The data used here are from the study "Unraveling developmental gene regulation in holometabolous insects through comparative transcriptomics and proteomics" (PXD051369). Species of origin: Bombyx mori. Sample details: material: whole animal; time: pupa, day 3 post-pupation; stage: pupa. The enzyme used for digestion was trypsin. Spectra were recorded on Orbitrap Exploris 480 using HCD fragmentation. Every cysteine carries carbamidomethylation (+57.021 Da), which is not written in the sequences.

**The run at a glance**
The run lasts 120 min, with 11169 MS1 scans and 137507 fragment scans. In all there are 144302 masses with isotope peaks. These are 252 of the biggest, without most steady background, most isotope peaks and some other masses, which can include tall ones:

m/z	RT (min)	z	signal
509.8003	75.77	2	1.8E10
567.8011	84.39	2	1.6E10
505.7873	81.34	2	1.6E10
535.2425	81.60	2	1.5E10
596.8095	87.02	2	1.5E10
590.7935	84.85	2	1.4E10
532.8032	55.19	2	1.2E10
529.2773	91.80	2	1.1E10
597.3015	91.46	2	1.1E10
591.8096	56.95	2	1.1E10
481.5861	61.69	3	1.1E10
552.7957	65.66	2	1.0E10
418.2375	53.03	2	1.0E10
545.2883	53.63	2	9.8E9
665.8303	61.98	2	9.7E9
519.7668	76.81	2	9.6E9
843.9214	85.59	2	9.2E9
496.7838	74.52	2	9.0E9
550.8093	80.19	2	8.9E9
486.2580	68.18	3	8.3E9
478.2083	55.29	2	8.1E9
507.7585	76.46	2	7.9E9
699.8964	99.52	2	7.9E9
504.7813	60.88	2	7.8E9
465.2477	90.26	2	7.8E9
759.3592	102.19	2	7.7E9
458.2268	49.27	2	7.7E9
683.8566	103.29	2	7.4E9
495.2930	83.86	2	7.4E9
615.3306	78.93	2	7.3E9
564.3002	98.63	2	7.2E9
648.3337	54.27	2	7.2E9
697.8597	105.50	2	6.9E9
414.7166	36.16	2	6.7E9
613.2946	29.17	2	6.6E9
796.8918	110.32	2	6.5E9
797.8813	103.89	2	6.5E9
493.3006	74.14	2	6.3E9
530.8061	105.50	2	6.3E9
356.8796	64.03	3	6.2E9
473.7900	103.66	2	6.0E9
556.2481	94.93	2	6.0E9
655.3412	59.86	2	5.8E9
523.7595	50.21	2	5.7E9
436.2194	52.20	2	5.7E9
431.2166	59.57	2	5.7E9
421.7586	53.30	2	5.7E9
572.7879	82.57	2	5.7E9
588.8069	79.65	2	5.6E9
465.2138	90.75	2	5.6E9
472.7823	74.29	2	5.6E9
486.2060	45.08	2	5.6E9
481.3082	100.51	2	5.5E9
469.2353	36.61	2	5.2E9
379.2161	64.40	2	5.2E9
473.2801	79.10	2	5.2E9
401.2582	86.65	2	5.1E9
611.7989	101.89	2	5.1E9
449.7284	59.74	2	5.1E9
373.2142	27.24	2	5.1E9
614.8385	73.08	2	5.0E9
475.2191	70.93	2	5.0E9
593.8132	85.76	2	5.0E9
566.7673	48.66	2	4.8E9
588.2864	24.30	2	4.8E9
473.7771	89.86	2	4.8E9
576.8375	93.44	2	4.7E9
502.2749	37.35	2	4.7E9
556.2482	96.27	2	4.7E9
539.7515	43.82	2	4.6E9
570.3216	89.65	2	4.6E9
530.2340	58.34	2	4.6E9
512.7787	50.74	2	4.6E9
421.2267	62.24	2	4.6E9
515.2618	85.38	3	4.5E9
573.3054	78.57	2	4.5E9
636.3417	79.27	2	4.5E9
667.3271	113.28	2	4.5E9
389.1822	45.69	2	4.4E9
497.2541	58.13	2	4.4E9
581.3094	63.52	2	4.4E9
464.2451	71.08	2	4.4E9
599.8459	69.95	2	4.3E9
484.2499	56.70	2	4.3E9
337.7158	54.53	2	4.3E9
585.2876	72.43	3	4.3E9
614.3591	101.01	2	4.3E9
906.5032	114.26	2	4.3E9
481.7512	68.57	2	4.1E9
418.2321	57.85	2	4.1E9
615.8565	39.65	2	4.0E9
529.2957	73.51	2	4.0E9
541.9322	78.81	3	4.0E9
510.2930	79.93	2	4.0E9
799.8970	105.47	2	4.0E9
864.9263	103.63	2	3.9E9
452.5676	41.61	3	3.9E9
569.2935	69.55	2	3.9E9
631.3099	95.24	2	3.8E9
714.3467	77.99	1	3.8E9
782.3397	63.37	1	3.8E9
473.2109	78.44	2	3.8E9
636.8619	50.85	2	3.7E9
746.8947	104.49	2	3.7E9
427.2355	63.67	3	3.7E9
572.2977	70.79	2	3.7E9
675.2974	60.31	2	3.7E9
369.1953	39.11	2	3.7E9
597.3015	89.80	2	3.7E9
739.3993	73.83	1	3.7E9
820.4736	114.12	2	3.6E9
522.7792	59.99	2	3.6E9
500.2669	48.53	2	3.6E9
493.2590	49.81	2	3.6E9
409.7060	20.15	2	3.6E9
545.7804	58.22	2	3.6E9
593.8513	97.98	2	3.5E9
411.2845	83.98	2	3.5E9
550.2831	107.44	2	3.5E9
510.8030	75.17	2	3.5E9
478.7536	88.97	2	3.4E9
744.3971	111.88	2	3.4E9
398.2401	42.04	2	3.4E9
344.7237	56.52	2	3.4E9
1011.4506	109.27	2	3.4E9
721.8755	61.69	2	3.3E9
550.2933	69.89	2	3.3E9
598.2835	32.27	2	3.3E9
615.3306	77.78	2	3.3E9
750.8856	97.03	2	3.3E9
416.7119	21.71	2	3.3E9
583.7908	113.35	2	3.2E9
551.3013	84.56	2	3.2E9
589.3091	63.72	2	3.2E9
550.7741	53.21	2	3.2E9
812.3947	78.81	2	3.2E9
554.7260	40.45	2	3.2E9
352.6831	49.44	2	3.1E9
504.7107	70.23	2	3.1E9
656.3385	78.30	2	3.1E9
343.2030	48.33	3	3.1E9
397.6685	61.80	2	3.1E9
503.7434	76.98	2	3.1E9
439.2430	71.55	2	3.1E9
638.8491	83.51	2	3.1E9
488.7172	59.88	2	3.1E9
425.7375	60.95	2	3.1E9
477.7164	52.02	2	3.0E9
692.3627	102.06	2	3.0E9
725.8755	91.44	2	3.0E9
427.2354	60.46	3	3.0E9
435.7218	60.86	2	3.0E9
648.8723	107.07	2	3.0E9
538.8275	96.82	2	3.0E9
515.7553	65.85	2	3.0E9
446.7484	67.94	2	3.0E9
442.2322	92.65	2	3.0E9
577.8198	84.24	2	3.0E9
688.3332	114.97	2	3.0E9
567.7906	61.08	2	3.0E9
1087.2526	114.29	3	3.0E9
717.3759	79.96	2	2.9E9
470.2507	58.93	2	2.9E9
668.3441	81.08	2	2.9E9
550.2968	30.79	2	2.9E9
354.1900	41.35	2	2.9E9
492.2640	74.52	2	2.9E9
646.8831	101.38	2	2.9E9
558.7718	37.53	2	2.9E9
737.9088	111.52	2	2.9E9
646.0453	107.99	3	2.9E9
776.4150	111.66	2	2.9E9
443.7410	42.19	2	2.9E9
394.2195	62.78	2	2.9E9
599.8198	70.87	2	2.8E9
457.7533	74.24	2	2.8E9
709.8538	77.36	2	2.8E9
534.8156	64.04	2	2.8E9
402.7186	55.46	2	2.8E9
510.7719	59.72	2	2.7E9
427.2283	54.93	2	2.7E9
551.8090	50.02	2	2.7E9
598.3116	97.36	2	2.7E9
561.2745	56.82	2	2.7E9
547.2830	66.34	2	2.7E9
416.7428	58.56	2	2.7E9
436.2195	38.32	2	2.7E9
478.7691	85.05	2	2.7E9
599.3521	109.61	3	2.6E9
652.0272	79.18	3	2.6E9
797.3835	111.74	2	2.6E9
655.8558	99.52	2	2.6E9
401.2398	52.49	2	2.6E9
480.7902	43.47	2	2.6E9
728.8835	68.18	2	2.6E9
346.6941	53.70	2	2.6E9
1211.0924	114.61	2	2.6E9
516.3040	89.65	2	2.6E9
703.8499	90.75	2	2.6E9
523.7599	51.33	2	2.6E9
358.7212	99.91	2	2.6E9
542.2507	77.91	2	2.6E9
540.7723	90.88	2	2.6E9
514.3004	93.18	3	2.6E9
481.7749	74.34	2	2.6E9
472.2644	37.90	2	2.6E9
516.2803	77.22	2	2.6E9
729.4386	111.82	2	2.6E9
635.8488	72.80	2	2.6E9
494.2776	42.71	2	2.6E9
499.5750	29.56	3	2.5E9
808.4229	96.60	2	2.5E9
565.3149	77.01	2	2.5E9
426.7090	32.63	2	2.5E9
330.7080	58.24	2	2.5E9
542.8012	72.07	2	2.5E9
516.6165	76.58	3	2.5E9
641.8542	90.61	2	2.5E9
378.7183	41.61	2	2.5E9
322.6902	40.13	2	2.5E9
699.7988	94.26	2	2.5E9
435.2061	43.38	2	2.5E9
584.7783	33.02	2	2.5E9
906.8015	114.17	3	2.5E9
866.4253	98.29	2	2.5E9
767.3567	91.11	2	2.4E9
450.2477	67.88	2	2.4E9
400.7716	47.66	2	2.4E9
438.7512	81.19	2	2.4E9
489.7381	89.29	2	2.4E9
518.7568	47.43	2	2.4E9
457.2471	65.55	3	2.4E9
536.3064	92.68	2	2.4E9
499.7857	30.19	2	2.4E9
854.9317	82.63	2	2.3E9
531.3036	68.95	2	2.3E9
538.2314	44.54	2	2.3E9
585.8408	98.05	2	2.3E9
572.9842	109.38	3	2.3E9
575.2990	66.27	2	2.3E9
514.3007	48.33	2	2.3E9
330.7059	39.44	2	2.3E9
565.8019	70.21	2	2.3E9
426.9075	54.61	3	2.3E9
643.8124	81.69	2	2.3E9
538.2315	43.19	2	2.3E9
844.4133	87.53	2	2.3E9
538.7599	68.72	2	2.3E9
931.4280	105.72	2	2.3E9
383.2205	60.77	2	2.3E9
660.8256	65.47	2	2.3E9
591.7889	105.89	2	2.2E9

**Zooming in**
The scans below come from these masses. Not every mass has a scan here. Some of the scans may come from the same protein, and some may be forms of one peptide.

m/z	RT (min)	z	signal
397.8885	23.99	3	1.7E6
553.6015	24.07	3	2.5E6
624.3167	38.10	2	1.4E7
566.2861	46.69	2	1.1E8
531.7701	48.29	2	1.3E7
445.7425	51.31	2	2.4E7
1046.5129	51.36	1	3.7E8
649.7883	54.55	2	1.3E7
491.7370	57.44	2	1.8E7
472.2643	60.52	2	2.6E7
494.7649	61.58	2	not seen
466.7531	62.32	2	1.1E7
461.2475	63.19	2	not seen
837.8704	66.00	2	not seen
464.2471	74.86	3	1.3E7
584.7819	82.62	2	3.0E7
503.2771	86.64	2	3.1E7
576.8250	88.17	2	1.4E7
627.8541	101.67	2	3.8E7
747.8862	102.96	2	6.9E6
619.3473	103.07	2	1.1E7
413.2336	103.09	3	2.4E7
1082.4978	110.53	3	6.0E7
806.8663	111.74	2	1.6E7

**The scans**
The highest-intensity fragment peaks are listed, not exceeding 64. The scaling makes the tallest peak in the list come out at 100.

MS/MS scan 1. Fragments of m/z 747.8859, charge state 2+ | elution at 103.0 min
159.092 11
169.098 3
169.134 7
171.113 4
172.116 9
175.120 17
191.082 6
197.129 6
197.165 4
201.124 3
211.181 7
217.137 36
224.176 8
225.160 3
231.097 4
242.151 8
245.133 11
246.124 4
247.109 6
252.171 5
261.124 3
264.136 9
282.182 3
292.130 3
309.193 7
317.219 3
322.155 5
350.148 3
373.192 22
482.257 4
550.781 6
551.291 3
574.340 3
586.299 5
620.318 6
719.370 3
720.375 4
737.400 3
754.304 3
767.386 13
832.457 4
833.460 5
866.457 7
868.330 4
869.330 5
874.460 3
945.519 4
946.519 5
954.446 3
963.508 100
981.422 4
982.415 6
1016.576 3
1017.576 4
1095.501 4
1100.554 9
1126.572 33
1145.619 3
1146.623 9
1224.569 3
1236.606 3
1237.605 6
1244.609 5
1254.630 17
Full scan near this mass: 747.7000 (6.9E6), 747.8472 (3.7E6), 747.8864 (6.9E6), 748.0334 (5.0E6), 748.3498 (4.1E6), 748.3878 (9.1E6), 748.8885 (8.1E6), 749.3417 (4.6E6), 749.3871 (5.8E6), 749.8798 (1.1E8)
Proposed peptide: YWEALIQLESSR (prob. 90%)
From: RRM domain-containing protein (A0A8R2ANX3)
Ions assigned: y1 at 175.12 | imm(W) at 159.09 | a2 at 322.16 | y7 at 832.46 | y6 at 719.37 | y10 at 1145.62 | y9 at 1016.58 | b2 at 350.15

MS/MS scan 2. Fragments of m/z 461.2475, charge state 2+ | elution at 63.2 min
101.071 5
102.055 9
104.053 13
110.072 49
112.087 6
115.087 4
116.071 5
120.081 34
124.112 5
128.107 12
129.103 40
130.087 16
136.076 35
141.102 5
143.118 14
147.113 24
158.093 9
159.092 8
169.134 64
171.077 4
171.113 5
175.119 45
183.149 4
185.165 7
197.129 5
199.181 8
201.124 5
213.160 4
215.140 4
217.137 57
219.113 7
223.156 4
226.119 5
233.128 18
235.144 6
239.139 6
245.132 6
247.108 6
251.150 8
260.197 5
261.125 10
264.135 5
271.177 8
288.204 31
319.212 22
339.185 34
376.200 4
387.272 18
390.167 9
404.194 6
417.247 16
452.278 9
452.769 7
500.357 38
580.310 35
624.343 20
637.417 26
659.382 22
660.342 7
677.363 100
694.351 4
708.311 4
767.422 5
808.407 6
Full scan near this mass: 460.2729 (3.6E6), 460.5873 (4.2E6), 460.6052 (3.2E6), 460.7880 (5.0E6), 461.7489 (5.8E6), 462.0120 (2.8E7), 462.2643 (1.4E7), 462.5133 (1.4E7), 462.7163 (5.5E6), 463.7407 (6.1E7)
Proposed peptide: IMPYEIR (prob. 99%)
From: RRM domain-containing protein (A0A8R2ANX3)
Ions assigned: y5 at 677.36 | a2 at 217.14 | y1 at 175.12 | imm(Y) at 136.08 | y4 at 580.31 | y5 2+ at 339.19 | y2 at 288.20 | y3 at 417.25 | imm(M) at 104.05 | y1-NH3 at 158.09 | internal-PYE at 390.17 | imm(E) at 102.06 | y2-NH3 at 271.18 | y5-NH3 at 660.34 | b2 at 245.13 | y6 at 808.41 | imm(R-NH3) at 112.09

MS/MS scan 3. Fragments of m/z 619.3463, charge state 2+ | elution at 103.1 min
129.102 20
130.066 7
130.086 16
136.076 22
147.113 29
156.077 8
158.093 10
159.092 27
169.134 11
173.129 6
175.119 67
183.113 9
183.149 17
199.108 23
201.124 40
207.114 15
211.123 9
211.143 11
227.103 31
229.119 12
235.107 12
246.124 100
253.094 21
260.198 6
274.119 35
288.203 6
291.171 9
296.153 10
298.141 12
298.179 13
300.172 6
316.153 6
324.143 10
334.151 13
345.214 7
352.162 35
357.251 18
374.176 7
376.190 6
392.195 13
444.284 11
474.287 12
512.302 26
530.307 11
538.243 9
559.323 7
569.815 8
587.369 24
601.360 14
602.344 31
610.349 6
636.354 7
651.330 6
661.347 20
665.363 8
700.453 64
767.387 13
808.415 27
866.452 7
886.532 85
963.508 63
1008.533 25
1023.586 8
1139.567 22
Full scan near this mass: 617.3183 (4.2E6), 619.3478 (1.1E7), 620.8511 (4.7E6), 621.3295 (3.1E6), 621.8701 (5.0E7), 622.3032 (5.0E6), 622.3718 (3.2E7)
Proposed peptide: VDHWLLWLR (prob. 99%)
From: RRM domain-containing protein (A0A8R2ANX3)
Ions assigned: y6 at 886.53 | y1 at 175.12 | y5 at 700.45 | b3 at 352.16 | imm(W) at 159.09 | y7 2+ at 512.30 | y4 at 587.37 | b3-H2O at 334.15 | y3 at 474.29 | y1-NH3 at 158.09 | b4 at 538.24 | y7 at 1023.59 | y8 2+ at 569.82 | prec-H2O 2+ at 610.35 | b5 at 651.33 | y2 at 288.20

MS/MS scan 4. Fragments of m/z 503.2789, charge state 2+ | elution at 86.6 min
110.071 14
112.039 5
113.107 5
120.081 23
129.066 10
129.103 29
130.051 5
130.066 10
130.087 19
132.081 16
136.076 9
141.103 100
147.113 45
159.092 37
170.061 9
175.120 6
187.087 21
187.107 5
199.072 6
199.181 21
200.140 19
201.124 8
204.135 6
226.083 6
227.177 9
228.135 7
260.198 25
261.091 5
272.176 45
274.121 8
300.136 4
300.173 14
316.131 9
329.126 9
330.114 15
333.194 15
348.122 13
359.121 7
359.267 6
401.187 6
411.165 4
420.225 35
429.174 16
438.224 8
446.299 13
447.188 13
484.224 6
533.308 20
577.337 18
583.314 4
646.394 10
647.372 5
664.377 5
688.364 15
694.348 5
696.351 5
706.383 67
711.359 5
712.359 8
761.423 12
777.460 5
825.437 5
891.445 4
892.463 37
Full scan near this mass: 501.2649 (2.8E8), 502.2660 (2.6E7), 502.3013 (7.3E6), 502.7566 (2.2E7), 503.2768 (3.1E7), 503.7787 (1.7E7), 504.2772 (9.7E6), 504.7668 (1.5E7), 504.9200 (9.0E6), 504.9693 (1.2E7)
Proposed peptide: LWEMSVIK (prob. 90%)
From: RRM domain-containing protein (A0A8R2ANX3)
Ions assigned: y6 at 706.38 | a2 at 272.18 | y1 at 147.11 | imm(W) at 159.09 | y7 at 892.46 | y1-H2O at 129.10 | y2 at 260.20 | y1-NH3 at 130.09 | y5 at 577.34 | internal-EMS-H2O at 330.11 | b2 at 300.17 | internal-EMS at 348.12 | y4 at 446.30 | y7-NH3 2+ at 438.22 | y3 at 359.27

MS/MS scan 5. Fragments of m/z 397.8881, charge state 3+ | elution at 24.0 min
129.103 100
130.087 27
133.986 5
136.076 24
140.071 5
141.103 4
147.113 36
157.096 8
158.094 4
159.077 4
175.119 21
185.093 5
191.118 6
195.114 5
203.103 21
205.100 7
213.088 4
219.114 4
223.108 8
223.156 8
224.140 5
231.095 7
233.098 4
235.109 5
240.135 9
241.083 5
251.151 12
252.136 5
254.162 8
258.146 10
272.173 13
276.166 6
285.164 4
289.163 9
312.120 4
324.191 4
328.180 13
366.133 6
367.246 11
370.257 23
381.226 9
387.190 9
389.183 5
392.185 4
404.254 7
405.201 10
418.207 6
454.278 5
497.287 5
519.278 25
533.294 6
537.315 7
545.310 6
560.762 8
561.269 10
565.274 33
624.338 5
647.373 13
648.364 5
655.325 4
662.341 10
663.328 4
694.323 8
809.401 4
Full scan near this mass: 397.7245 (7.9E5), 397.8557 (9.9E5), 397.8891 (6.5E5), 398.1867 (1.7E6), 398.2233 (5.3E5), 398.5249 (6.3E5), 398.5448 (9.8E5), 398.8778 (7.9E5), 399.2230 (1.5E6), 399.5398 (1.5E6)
Proposed peptide: RPLSNSDFKK (prob. 99%)
From: RRM domain-containing protein (A0A8R2ANX3)
Ions assigned: y1-H2O at 129.10 | y1 at 147.11 | y1-NH3 at 130.09 | b3-H2O 2+ at 175.12 | b6 2+ at 328.18 | b3 at 367.25 | b2 at 254.16 | b4 at 454.28 | y5 at 624.34

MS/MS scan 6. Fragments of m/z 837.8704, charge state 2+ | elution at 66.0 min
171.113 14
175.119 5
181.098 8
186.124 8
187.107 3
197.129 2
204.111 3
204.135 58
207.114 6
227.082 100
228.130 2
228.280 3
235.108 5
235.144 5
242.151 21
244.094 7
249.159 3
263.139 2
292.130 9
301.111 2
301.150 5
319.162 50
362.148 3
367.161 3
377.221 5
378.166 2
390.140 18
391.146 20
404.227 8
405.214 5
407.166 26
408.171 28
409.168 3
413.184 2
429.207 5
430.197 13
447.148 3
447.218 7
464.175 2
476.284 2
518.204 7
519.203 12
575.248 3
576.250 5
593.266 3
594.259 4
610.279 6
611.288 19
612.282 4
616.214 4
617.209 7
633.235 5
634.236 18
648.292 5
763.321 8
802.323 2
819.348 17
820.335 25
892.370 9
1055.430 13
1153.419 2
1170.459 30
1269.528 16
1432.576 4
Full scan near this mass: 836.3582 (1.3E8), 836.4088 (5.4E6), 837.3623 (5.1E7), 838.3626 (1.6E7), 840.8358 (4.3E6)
Proposed peptide: GLAYVDYEDEDSAAR picked at isotope +1 (prob. 99%)
From: RRM domain-containing protein (A0A8R2ANX3)
Ions assigned: y10 at 1170.46 | b3 at 242.15 | y11 at 1269.53 | b2 at 171.11 | y9 at 1055.43 | y8 at 892.37 | y4 at 404.23 | y7 at 763.32 | y6 at 648.29 | y1 at 175.12 | b4 at 405.21 | a4 at 377.22 | y12 at 1432.58 | y10-NH3 at 1153.42 | internal-YVD at 378.17

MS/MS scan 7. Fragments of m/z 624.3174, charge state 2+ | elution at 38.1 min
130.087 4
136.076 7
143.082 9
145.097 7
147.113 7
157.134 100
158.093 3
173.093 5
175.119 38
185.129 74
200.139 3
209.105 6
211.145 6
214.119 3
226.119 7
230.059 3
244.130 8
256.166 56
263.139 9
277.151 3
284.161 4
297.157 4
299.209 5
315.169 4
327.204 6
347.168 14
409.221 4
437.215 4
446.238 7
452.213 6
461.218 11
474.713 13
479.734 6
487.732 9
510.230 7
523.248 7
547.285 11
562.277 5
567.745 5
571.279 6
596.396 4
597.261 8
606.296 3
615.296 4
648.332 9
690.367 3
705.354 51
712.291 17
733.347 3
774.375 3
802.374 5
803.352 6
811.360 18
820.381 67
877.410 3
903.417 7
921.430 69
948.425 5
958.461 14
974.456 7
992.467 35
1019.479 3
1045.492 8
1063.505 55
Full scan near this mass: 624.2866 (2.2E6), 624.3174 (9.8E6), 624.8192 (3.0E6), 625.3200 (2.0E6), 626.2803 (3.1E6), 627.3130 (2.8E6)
Proposed peptide: AIAATN[Deamidated]GTTVGDR (prob. 99%)
From: RRM domain-containing protein (A0A8R2ANX3)
Ions assigned: a2 at 157.13 | b2 at 185.13 | y9 at 921.43 | y8 at 820.38 | b3 at 256.17 | y11 at 1063.51 | y7 at 705.35 | y1 at 175.12 | y10 at 992.47 | y3 at 347.17 | y9 2+ at 461.22 | y5 at 547.29 | y6 at 648.33 | y10-H2O 2+ at 487.73 | internal-AA at 143.08 | y11-H2O at 1045.49 | internal-AAT at 244.13 | y11-H2O 2+ at 523.25 | y10-H2O at 974.46 | internal-AT-CO at 145.10 | internal-AAT-H2O at 226.12 | y4 at 446.24 | y9-H2O at 903.42 | y9-H2O 2+ at 452.21 | y8-NH3 at 803.35 | b4 at 327.20 | y8-H2O at 802.37 | a4 at 299.21 | internal-AT at 173.09 | y1-NH3 at 158.09

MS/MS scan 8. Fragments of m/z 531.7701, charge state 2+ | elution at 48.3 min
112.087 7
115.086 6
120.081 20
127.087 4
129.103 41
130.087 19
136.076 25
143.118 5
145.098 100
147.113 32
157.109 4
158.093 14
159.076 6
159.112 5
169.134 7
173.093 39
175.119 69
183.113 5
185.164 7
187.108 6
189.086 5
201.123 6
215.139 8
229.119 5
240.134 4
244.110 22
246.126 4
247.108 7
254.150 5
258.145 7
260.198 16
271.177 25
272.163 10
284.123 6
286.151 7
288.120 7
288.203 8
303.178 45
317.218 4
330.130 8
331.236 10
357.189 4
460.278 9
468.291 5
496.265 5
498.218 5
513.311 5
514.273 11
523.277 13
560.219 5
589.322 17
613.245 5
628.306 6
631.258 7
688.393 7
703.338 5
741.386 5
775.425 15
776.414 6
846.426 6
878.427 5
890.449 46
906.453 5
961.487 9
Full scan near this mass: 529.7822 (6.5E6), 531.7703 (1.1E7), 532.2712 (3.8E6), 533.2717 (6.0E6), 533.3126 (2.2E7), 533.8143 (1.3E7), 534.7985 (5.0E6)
Proposed peptide: TADSVEEALK (prob. 99%)
From: RRM domain-containing protein (A0A8R2ANX3)
Ions assigned: a2 at 145.10 | y8 at 890.45 | y1-H2O at 129.10 | b2 at 173.09 | y1 at 147.11 | y1-NH3 at 130.09 | y5 at 589.32 | y2 at 260.20 | y7 at 775.43 | y3 at 331.24 | y9 at 961.49 | y4 at 460.28 | internal-EEA at 330.13 | y6 at 688.39 | b3 at 288.12

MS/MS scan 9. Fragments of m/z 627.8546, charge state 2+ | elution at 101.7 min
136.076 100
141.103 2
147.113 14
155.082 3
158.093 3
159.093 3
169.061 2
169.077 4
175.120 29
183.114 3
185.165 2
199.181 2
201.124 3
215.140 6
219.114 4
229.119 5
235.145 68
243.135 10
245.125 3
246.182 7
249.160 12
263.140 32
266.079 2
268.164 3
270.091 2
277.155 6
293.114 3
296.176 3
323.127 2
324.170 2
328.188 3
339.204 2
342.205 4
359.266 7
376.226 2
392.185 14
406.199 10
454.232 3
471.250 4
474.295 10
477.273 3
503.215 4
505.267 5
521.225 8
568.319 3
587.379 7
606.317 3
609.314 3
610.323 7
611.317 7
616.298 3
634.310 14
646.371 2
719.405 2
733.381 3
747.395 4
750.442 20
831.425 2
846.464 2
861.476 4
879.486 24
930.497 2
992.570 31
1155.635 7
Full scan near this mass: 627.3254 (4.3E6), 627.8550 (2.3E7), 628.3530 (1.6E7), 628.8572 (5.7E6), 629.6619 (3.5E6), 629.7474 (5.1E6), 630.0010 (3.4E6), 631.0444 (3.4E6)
Proposed peptide: VYLEYIDLVK (prob. 99%)
From: RRM domain-containing protein (A0A8R2ANX3)
Ions assigned: imm(Y) at 136.08 | a2 at 235.15 | b2 at 263.14 | y8 at 992.57 | y7 at 879.49 | y6 at 750.44 | y1 at 147.11 | internal-YID at 392.19 | internal-YL-CO at 249.16 | y4 at 474.30 | internal-YLE at 406.20 | internal-LE at 243.14 | internal-EYID at 521.23 | y3 at 359.27 | y9 at 1155.64 | y5 at 587.38 | y2 at 246.18 | internal-YL at 277.16 | internal-LE-CO at 215.14 | b4 at 505.27 | internal-ID at 229.12 | y7-H2O at 861.48 | internal-IDL at 342.21 | internal-EY at 293.11 | internal-ID-CO at 201.12 | a4 at 477.27 | internal-DLV at 328.19 | b3 at 376.23

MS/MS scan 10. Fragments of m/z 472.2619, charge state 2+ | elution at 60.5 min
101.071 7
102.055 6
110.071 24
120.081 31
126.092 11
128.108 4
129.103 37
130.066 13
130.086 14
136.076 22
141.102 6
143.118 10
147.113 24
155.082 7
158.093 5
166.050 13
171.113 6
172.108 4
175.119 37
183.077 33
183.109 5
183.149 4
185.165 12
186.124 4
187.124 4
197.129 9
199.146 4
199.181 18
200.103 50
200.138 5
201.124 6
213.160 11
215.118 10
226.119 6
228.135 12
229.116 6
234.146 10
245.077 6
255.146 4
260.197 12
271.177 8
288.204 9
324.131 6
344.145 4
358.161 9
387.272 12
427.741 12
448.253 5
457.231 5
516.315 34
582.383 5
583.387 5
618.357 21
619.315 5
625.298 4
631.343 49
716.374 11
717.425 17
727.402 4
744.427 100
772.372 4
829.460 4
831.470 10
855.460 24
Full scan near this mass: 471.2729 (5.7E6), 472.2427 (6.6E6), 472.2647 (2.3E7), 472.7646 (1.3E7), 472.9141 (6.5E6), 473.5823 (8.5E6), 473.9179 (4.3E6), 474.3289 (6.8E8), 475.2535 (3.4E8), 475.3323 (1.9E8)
Proposed peptide: AQLDEVLR (prob. 90%)
From: RRM domain-containing protein (A0A8R2ANX3)
Ions assigned: y6 at 744.43 | b2 at 200.10 | y5 at 631.34 | y1 at 175.12 | y4 at 516.32 | b2-NH3 at 183.08 | y7-NH3 at 855.46 | y7-H2O 2+ at 427.74 | y3 at 387.27 | internal-VL-CO at 185.17 | internal-VL at 213.16 | y2 at 288.20 | internal-LDE at 358.16 | y2-NH3 at 271.18 | imm(Q) at 101.07 | imm(E) at 102.06 | internal-DE at 245.08 | y1-NH3 at 158.09 | internal-LDEV at 457.23 | a2 at 172.11 | internal-DEV at 344.15 | y6-NH3 at 727.40

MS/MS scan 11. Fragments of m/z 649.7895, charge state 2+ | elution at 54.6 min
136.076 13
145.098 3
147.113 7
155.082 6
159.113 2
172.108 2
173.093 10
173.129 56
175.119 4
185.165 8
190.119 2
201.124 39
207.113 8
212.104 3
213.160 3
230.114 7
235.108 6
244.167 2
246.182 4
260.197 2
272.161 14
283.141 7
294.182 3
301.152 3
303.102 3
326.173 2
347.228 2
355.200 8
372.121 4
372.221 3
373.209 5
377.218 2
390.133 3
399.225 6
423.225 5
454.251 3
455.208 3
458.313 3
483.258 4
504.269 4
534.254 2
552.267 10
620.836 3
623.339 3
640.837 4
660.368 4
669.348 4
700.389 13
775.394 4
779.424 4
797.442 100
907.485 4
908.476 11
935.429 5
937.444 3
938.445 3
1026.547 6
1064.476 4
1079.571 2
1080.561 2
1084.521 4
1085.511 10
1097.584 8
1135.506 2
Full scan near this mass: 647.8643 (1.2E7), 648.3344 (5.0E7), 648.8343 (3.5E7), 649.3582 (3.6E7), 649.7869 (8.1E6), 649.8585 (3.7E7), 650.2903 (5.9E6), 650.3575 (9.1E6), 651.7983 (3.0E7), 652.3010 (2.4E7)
Proposed peptide: YAECDSDGLLR (prob. 90%)
From: RRM domain-containing protein (A0A8R2ANX3)
Ions assigned: imm(Y) at 136.08 | a2 at 207.11 | b2 at 235.11 | y8 at 935.43 | y9 at 1064.48 | y7 at 775.39 | y1 at 175.12 | y6 at 660.37 | y4 at 458.31 | y10 at 1135.51
Probable second peptide in the scan: SIATQPPVEEVK, charge 2, m/z 649.36; its peaks: y1 at 147.11 | b2 at 201.12 | y2 at 246.18 | b3 at 272.16 | b4 at 373.21 | y4 at 504.27 | y6 at 700.39 | y7 at 797.44 | y9 at 1026.55 | y10 at 1097.58

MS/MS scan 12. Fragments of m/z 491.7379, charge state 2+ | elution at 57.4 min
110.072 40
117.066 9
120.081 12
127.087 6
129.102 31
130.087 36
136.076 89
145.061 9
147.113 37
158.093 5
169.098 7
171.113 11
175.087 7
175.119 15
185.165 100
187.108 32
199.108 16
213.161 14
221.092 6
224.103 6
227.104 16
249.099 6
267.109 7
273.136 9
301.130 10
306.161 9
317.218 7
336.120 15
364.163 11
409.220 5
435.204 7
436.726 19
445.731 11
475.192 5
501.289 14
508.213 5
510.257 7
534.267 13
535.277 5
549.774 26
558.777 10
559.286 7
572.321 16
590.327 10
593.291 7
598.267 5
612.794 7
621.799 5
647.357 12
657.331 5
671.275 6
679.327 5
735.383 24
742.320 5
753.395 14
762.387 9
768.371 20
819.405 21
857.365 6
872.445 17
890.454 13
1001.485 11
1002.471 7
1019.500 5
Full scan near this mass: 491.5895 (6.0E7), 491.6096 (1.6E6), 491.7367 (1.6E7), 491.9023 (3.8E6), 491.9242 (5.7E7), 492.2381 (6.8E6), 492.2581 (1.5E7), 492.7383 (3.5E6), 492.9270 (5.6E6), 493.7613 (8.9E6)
Proposed peptide: YGDIVEMR (prob. 99%)
From: RRM domain-containing protein (A0A8R2ANX3)
Ions assigned: imm(Y) at 136.08 | y7 at 819.41 | y1 at 175.12 | b3 at 336.12 | y4 at 534.27 | y5 at 647.36 | y6 at 762.39 | y2 at 306.16 | y3 at 435.20 | b2 at 221.09 | y1-NH3 at 158.09

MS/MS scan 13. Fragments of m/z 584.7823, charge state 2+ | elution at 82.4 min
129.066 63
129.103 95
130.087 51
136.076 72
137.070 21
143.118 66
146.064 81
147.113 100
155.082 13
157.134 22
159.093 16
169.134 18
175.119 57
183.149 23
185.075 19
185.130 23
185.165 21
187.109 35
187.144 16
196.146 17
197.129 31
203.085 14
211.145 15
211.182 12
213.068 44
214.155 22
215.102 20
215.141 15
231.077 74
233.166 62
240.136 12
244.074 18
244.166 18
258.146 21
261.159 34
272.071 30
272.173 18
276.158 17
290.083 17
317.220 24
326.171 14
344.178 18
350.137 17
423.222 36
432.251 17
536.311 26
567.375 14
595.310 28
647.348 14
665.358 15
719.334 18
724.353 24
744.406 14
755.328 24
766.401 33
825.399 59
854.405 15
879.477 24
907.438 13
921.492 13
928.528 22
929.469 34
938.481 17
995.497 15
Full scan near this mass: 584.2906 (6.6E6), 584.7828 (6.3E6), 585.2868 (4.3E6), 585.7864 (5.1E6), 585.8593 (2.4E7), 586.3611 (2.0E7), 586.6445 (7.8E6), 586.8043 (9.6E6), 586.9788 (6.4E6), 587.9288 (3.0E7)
Proposed peptide: ECLTEIFEK (prob. 99%)
From: RRM domain-containing protein (A0A8R2ANX3)
Ions assigned: y1 at 147.11 | y1-H2O at 129.10 | y1-NH3 at 130.09 | y3 at 423.22 | y6 at 766.40 | b2-H2O at 272.07 | y4 at 536.31 | y7 at 879.48 | y2-H2O at 258.15 | y2 at 276.16 | b2 at 290.08 | y5 at 665.36 | y5-H2O at 647.35

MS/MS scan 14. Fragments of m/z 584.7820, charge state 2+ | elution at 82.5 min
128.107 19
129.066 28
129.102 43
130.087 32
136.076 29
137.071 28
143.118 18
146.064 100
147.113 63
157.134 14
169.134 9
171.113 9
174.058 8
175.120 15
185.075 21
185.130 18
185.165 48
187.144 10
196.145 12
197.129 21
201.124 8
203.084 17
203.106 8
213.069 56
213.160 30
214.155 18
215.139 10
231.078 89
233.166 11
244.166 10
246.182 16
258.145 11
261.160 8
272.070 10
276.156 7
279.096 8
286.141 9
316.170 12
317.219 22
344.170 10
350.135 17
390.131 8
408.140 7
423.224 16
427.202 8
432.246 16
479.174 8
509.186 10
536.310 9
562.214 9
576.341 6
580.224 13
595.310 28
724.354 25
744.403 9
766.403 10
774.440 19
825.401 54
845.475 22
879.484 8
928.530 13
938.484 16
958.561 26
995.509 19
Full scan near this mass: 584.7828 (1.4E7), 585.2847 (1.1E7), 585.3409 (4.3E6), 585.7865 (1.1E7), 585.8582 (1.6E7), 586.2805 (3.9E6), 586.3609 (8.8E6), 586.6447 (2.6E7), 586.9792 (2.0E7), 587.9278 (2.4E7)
The same precursor as scan 13 and at about the same time. Recurring here: that scan's y1, y2, y3, y4, y6 and y7.
Proposed peptide: ECLTEIFEK (prob. 90%)
From: RRM domain-containing protein (A0A8R2ANX3)
Ions assigned: y1 at 147.11 | y1-H2O at 129.10 | y1-NH3 at 130.09 | y3 at 423.22 | y2-H2O at 258.15 | b2-H2O at 272.07 | y6 at 766.40 | y4 at 536.31 | y7 at 879.48 | y2 at 276.16

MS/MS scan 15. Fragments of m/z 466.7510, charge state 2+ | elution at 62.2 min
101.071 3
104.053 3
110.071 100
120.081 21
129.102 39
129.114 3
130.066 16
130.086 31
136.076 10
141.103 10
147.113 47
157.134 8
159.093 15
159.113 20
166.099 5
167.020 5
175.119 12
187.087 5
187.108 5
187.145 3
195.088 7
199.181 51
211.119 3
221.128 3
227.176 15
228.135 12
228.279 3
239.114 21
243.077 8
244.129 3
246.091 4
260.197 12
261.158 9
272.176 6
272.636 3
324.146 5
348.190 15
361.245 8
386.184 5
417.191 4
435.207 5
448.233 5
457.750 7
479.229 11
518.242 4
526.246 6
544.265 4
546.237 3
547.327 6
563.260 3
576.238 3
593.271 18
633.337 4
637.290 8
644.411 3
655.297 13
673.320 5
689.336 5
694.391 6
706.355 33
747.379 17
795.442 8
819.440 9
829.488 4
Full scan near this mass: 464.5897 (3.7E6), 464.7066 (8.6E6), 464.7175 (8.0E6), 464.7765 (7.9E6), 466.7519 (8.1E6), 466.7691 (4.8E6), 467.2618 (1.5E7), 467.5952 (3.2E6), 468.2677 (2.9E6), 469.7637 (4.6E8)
Proposed peptide: HTFWTLK (prob. 90%)
From: RRM domain-containing protein (A0A8R2ANX3)
Ions assigned: imm(H) at 110.07 | y1 at 147.11 | y1-H2O at 129.10 | y1-NH3 at 130.09 | b2 at 239.11 | imm(F) at 120.08 | imm(W) at 159.09 | b5-H2O at 655.30 | y2 at 260.20 | y3 at 361.25 | y6 at 795.44 | prec-H2O 2+ at 457.75 | y4 at 547.33 | y5 at 694.39 | b5 at 673.32 | b3 at 386.18 | a2 at 211.12

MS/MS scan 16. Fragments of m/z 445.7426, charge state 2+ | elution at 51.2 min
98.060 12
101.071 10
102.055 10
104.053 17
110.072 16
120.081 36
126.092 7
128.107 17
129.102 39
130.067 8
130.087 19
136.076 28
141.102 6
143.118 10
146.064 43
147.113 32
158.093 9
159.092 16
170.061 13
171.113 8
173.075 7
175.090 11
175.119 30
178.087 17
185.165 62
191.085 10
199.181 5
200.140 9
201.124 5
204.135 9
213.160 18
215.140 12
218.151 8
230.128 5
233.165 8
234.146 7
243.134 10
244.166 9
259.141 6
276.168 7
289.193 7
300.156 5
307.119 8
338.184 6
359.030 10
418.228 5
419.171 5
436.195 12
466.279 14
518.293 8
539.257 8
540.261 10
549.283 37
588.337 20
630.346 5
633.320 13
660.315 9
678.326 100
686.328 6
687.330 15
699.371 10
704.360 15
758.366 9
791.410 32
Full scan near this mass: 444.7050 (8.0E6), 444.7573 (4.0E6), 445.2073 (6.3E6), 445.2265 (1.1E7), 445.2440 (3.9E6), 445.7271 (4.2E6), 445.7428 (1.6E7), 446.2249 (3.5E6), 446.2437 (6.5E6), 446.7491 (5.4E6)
Proposed peptide: VLELCTR (prob. 99%)
From: RRM domain-containing protein (A0A8R2ANX3)
Ions assigned: y5 at 678.33 | a2 at 185.17 | y4 at 549.28 | y6 at 791.41 | y1 at 175.12 | b2 at 213.16 | y3 at 436.20 | imm(E) at 102.06 | y5-H2O at 660.32 | y1-NH3 at 158.09 | y2 at 276.17 | y2-NH3 at 259.14 | y3-NH3 at 419.17

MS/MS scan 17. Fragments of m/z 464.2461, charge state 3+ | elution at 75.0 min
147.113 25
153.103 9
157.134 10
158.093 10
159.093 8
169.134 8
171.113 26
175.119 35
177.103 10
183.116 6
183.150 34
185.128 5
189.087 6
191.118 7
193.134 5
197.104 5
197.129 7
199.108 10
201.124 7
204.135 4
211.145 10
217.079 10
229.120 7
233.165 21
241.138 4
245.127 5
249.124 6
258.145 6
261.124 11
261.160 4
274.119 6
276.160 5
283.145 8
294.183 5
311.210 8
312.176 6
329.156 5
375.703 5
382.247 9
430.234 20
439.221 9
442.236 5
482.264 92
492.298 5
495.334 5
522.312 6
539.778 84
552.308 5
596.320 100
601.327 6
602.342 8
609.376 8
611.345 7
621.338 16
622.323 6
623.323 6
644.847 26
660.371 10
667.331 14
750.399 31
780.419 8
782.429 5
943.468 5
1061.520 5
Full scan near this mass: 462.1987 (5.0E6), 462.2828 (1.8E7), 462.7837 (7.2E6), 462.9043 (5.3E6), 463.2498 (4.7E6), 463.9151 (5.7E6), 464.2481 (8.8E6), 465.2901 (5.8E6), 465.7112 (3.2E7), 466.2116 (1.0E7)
Proposed peptide: TPLDGRPMFLSR picked at isotope +1 (prob. 90%)
From: RRM domain-containing protein (A0A8R2ANX3)
Ions assigned: y10 2+ at 596.32 | y8 2+ at 482.26 | y9 2+ at 539.78 | y1 at 175.12 | internal-PL-CO at 183.15 | y6 at 750.40 | y11 2+ at 644.85 | a2 at 171.11 | internal-FL-CO at 233.17 | y11 3+ at 430.23 | y1-NH3 at 158.09 | b2 at 199.11 | internal-PL at 211.15 | internal-LS at 201.12 | internal-LD at 229.12 | internal-DGR at 329.16 | y2-NH3 at 245.13 | b3-H2O at 294.18 | y9-NH3 at 1061.52 | y6 2+ at 375.70 | internal-FL at 261.16

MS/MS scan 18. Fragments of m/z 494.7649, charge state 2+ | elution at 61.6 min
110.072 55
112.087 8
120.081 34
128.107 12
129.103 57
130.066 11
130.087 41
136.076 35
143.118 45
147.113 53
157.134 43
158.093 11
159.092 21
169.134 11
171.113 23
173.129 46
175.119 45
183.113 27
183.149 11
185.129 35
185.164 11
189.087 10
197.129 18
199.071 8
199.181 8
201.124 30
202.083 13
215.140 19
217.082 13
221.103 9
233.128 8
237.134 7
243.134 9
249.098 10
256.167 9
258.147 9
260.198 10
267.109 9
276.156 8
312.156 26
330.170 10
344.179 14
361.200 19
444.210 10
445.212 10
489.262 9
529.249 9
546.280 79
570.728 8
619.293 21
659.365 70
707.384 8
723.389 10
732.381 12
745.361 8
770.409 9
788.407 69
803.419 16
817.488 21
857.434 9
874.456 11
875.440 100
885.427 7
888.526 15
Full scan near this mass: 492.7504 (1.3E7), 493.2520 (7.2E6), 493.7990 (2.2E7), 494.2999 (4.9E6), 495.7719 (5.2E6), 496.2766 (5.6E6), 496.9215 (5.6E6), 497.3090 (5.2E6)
Proposed peptide: LSELGQWR (prob. 99%)
From: RRM domain-containing protein (A0A8R2ANX3)
Ions assigned: y7 at 875.44 | y4 at 546.28 | y5 at 659.37 | y6 at 788.41 | a2 at 173.13 | internal-LG-CO at 143.12 | y1 at 175.12 | b2 at 201.12 | b2-H2O at 183.11 | b3-H2O at 312.16 | internal-LG at 171.11 | imm(W) at 159.09 | y2 at 361.20 | internal-EL-CO at 215.14 | internal-SE at 217.08 | y1-NH3 at 158.09 | b3 at 330.17 | internal-SE-CO at 189.09 | y7-H2O at 857.43 | y4-NH3 at 529.25 | y3 at 489.26 | internal-EL at 243.13 | internal-SE-H2O at 199.07 | imm(R-NH3) at 112.09

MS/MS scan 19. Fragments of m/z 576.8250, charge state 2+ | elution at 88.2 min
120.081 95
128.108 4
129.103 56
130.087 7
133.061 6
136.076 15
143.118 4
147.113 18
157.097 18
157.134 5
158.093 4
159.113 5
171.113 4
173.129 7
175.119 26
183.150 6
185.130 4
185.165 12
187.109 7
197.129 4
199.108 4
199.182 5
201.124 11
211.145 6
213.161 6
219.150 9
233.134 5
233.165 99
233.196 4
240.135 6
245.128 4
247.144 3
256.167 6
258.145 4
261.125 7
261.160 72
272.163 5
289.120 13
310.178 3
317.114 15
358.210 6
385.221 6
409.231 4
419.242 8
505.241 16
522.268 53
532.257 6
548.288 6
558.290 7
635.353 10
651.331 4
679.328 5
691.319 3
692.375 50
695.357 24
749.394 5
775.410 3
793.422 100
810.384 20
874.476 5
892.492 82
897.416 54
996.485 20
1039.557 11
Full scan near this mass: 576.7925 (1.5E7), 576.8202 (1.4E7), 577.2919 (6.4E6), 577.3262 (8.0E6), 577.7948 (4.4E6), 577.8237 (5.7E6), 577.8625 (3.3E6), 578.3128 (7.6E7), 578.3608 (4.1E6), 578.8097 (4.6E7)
Proposed peptide: LFVTGLPYSR (prob. 99%)
From: RRM domain-containing protein (A0A8R2ANX3)
Ions assigned: y7 at 793.42 | a2 at 233.17 | imm(F) at 120.08 | y8 at 892.49 | b2 at 261.16 | y4 at 522.27 | y6 at 692.38 | y1 at 175.12 | y4-NH3 at 505.24 | imm(Y) at 136.08 | y9 at 1039.56 | internal-VT at 201.12 | y5 at 635.35 | internal-FV-CO at 219.15 | internal-VT-CO at 173.13 | internal-PY at 261.13 | internal-LP at 211.15 | internal-VTG-H2O at 240.14 | internal-LP-CO at 183.15 | y8-H2O at 874.48 | internal-TGL at 272.16 | internal-GL at 171.11 | internal-VTG at 258.15 | y1-NH3 at 158.09 | internal-GL-CO at 143.12 | y2-NH3 at 245.13 | internal-FV at 247.14 | y7-H2O at 775.41
Probable second peptide in the scan: GVVSDFEMLR, charge 2, m/z 576.79; its peaks: b2 at 157.10 | b3 at 256.17 | y3 at 419.24 | y4 at 548.29 | y5 at 695.36 | y6 at 810.38 | y7 at 897.42 | y8 at 996.49

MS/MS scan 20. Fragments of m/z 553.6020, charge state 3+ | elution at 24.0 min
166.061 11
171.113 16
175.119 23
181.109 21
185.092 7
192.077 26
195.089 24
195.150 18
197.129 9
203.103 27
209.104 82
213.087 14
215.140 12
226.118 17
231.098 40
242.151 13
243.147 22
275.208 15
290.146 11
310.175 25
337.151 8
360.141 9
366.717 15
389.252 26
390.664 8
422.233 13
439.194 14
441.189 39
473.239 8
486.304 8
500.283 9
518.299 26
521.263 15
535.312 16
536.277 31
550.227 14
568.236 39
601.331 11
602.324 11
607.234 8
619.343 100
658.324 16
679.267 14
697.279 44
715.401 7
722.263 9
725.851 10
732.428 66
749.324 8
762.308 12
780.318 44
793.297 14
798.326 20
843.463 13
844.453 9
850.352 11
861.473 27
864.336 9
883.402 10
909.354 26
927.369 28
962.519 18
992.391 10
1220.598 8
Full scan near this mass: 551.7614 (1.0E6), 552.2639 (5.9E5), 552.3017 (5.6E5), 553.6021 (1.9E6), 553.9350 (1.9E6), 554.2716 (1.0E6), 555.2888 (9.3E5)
Proposed peptide: AHTEEETELTENKK (prob. 99%)
From: RRM domain-containing protein (A0A8R2ANX3)
Ions assigned: y5 at 619.34 | b2 at 209.10 | y6 at 732.43 | b7-H2O at 780.32 | b6 at 697.28 | internal-TE at 231.10 | b5 at 568.24 | b8 at 927.37 | internal-TE-CO at 203.10 | y7 at 861.47 | b8-H2O at 909.35 | y4 at 518.30 | y3 at 389.25 | y5 2+ at 310.18 | internal-NK at 243.15 | a2 at 181.11 | b7 at 798.33 | y8 at 962.52 | y2 at 275.21 | y6 2+ at 366.72 | b4 at 439.19 | internal-TE-H2O at 213.09 | b6-H2O at 679.27 | b5-H2O at 550.23 | y7-H2O 2+ at 422.23 | y7-H2O at 843.46 | internal-LT at 215.14 | y5-H2O at 601.33 | y12 2+ at 725.85 | internal-TEE at 360.14 | y4-H2O at 500.28 | internal-LT-H2O at 197.13 | y10 at 1220.60 | b7-H2O 2+ at 390.66 | internal-TENK at 473.24 | y6-NH3 at 715.40

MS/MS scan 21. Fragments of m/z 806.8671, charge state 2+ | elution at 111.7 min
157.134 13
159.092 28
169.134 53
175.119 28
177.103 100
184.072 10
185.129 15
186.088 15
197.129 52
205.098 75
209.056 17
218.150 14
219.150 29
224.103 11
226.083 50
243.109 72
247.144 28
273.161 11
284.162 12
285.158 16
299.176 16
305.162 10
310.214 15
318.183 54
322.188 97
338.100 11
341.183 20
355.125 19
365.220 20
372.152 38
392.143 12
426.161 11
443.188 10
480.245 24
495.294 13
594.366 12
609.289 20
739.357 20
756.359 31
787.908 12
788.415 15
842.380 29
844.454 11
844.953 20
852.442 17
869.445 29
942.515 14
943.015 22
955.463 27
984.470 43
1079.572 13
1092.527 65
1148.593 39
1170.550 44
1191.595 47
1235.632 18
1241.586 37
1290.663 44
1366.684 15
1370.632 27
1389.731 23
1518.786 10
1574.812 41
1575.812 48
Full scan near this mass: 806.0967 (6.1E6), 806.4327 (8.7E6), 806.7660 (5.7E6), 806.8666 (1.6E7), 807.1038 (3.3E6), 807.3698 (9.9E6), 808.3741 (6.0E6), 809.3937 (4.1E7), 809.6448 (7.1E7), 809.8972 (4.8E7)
Proposed peptide: NQEAWDLFEDFAK (prob. 99%)
From: RRM domain-containing protein (A0A8R2ANX3)
Ions assigned: b2 at 243.11 | b2-NH3 at 226.08 | y9 at 1170.55 | y8 at 984.47 | b3 at 372.15 | y10 at 1241.59 | y6 at 756.36 | y7 at 869.45 | imm(W) at 159.09 | y11 at 1370.63 | y4 at 480.25 | y5 at 609.29 | y3 at 365.22 | b3-NH3 at 355.13 | y2 at 218.15 | b4-NH3 at 426.16 | b4 at 443.19
Probable second peptide in the scan: GFLAGSPVIGQVVVHLNQYDFR, charge 3, m/z 806.10; its peaks: y1 at 175.12 | b2 at 205.10 | b3 at 318.18 | y2 at 322.19 | y6 at 842.38 | y7 at 955.46 | y8 at 1092.53 | y9 at 1191.60 | y10 at 1290.66 | y11 at 1389.73 | y13 at 1574.81

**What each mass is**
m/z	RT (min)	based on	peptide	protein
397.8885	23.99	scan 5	RPLSNSDFKK	RRM domain-containing protein (A0A8R2ANX3)
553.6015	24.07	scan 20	AHTEEETELTENKK	RRM domain-containing protein (A0A8R2ANX3)
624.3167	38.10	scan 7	AIAATN[Deamidated]GTTVGDR	RRM domain-containing protein (A0A8R2ANX3)
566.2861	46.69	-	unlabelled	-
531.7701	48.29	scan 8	TADSVEEALK	RRM domain-containing protein (A0A8R2ANX3)
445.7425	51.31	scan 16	VLELCTR	RRM domain-containing protein (A0A8R2ANX3)
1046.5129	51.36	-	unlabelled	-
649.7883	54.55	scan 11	YAECDSDGLLR	RRM domain-containing protein (A0A8R2ANX3)
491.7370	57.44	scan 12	YGDIVEMR	RRM domain-containing protein (A0A8R2ANX3)
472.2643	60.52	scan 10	AQLDEVLR	RRM domain-containing protein (A0A8R2ANX3)
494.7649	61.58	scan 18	LSELGQWR	RRM domain-containing protein (A0A8R2ANX3)
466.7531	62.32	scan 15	HTFWTLK	RRM domain-containing protein (A0A8R2ANX3)
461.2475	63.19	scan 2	IMPYEIR	RRM domain-containing protein (A0A8R2ANX3)
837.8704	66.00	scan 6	GLAYVDYEDEDSAAR picked at isotope +1	RRM domain-containing protein (A0A8R2ANX3)
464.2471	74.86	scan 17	TPLDGRPMFLSR picked at isotope +1	RRM domain-containing protein (A0A8R2ANX3)
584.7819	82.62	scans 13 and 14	ECLTEIFEK	RRM domain-containing protein (A0A8R2ANX3)
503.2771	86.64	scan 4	LWEMSVIK	RRM domain-containing protein (A0A8R2ANX3)
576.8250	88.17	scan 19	LFVTGLPYSR	RRM domain-containing protein (A0A8R2ANX3)
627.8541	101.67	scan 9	VYLEYIDLVK	RRM domain-containing protein (A0A8R2ANX3)
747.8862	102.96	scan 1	YWEALIQLESSR	RRM domain-containing protein (A0A8R2ANX3)
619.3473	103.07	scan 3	VDHWLLWLR	RRM domain-containing protein (A0A8R2ANX3)
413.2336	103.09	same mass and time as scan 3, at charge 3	VDHWLLWLR	RRM domain-containing protein (A0A8R2ANX3)
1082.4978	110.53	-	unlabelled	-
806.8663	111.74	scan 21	NQEAWDLFEDFAK	RRM domain-containing protein (A0A8R2ANX3)

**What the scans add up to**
- Scans 1, 2, 3, 4, 5, 6, 7, 8, 9, 10, 11, 12, 13, 14, 15, 16, 17, 18, 19, 20 and 21: 20 peptides of RRM domain-containing protein (A0A8R2ANX3). These scans cover residues 74-81, 87-103, 150-157, 213-225, 250-256, 269-278, 286-296, 335-341, 347-353, 472-483, 621-634, 674-681, 700-709, 713-724, 745-754, 758-766, 785-812 and 872-881 of its 892 residues.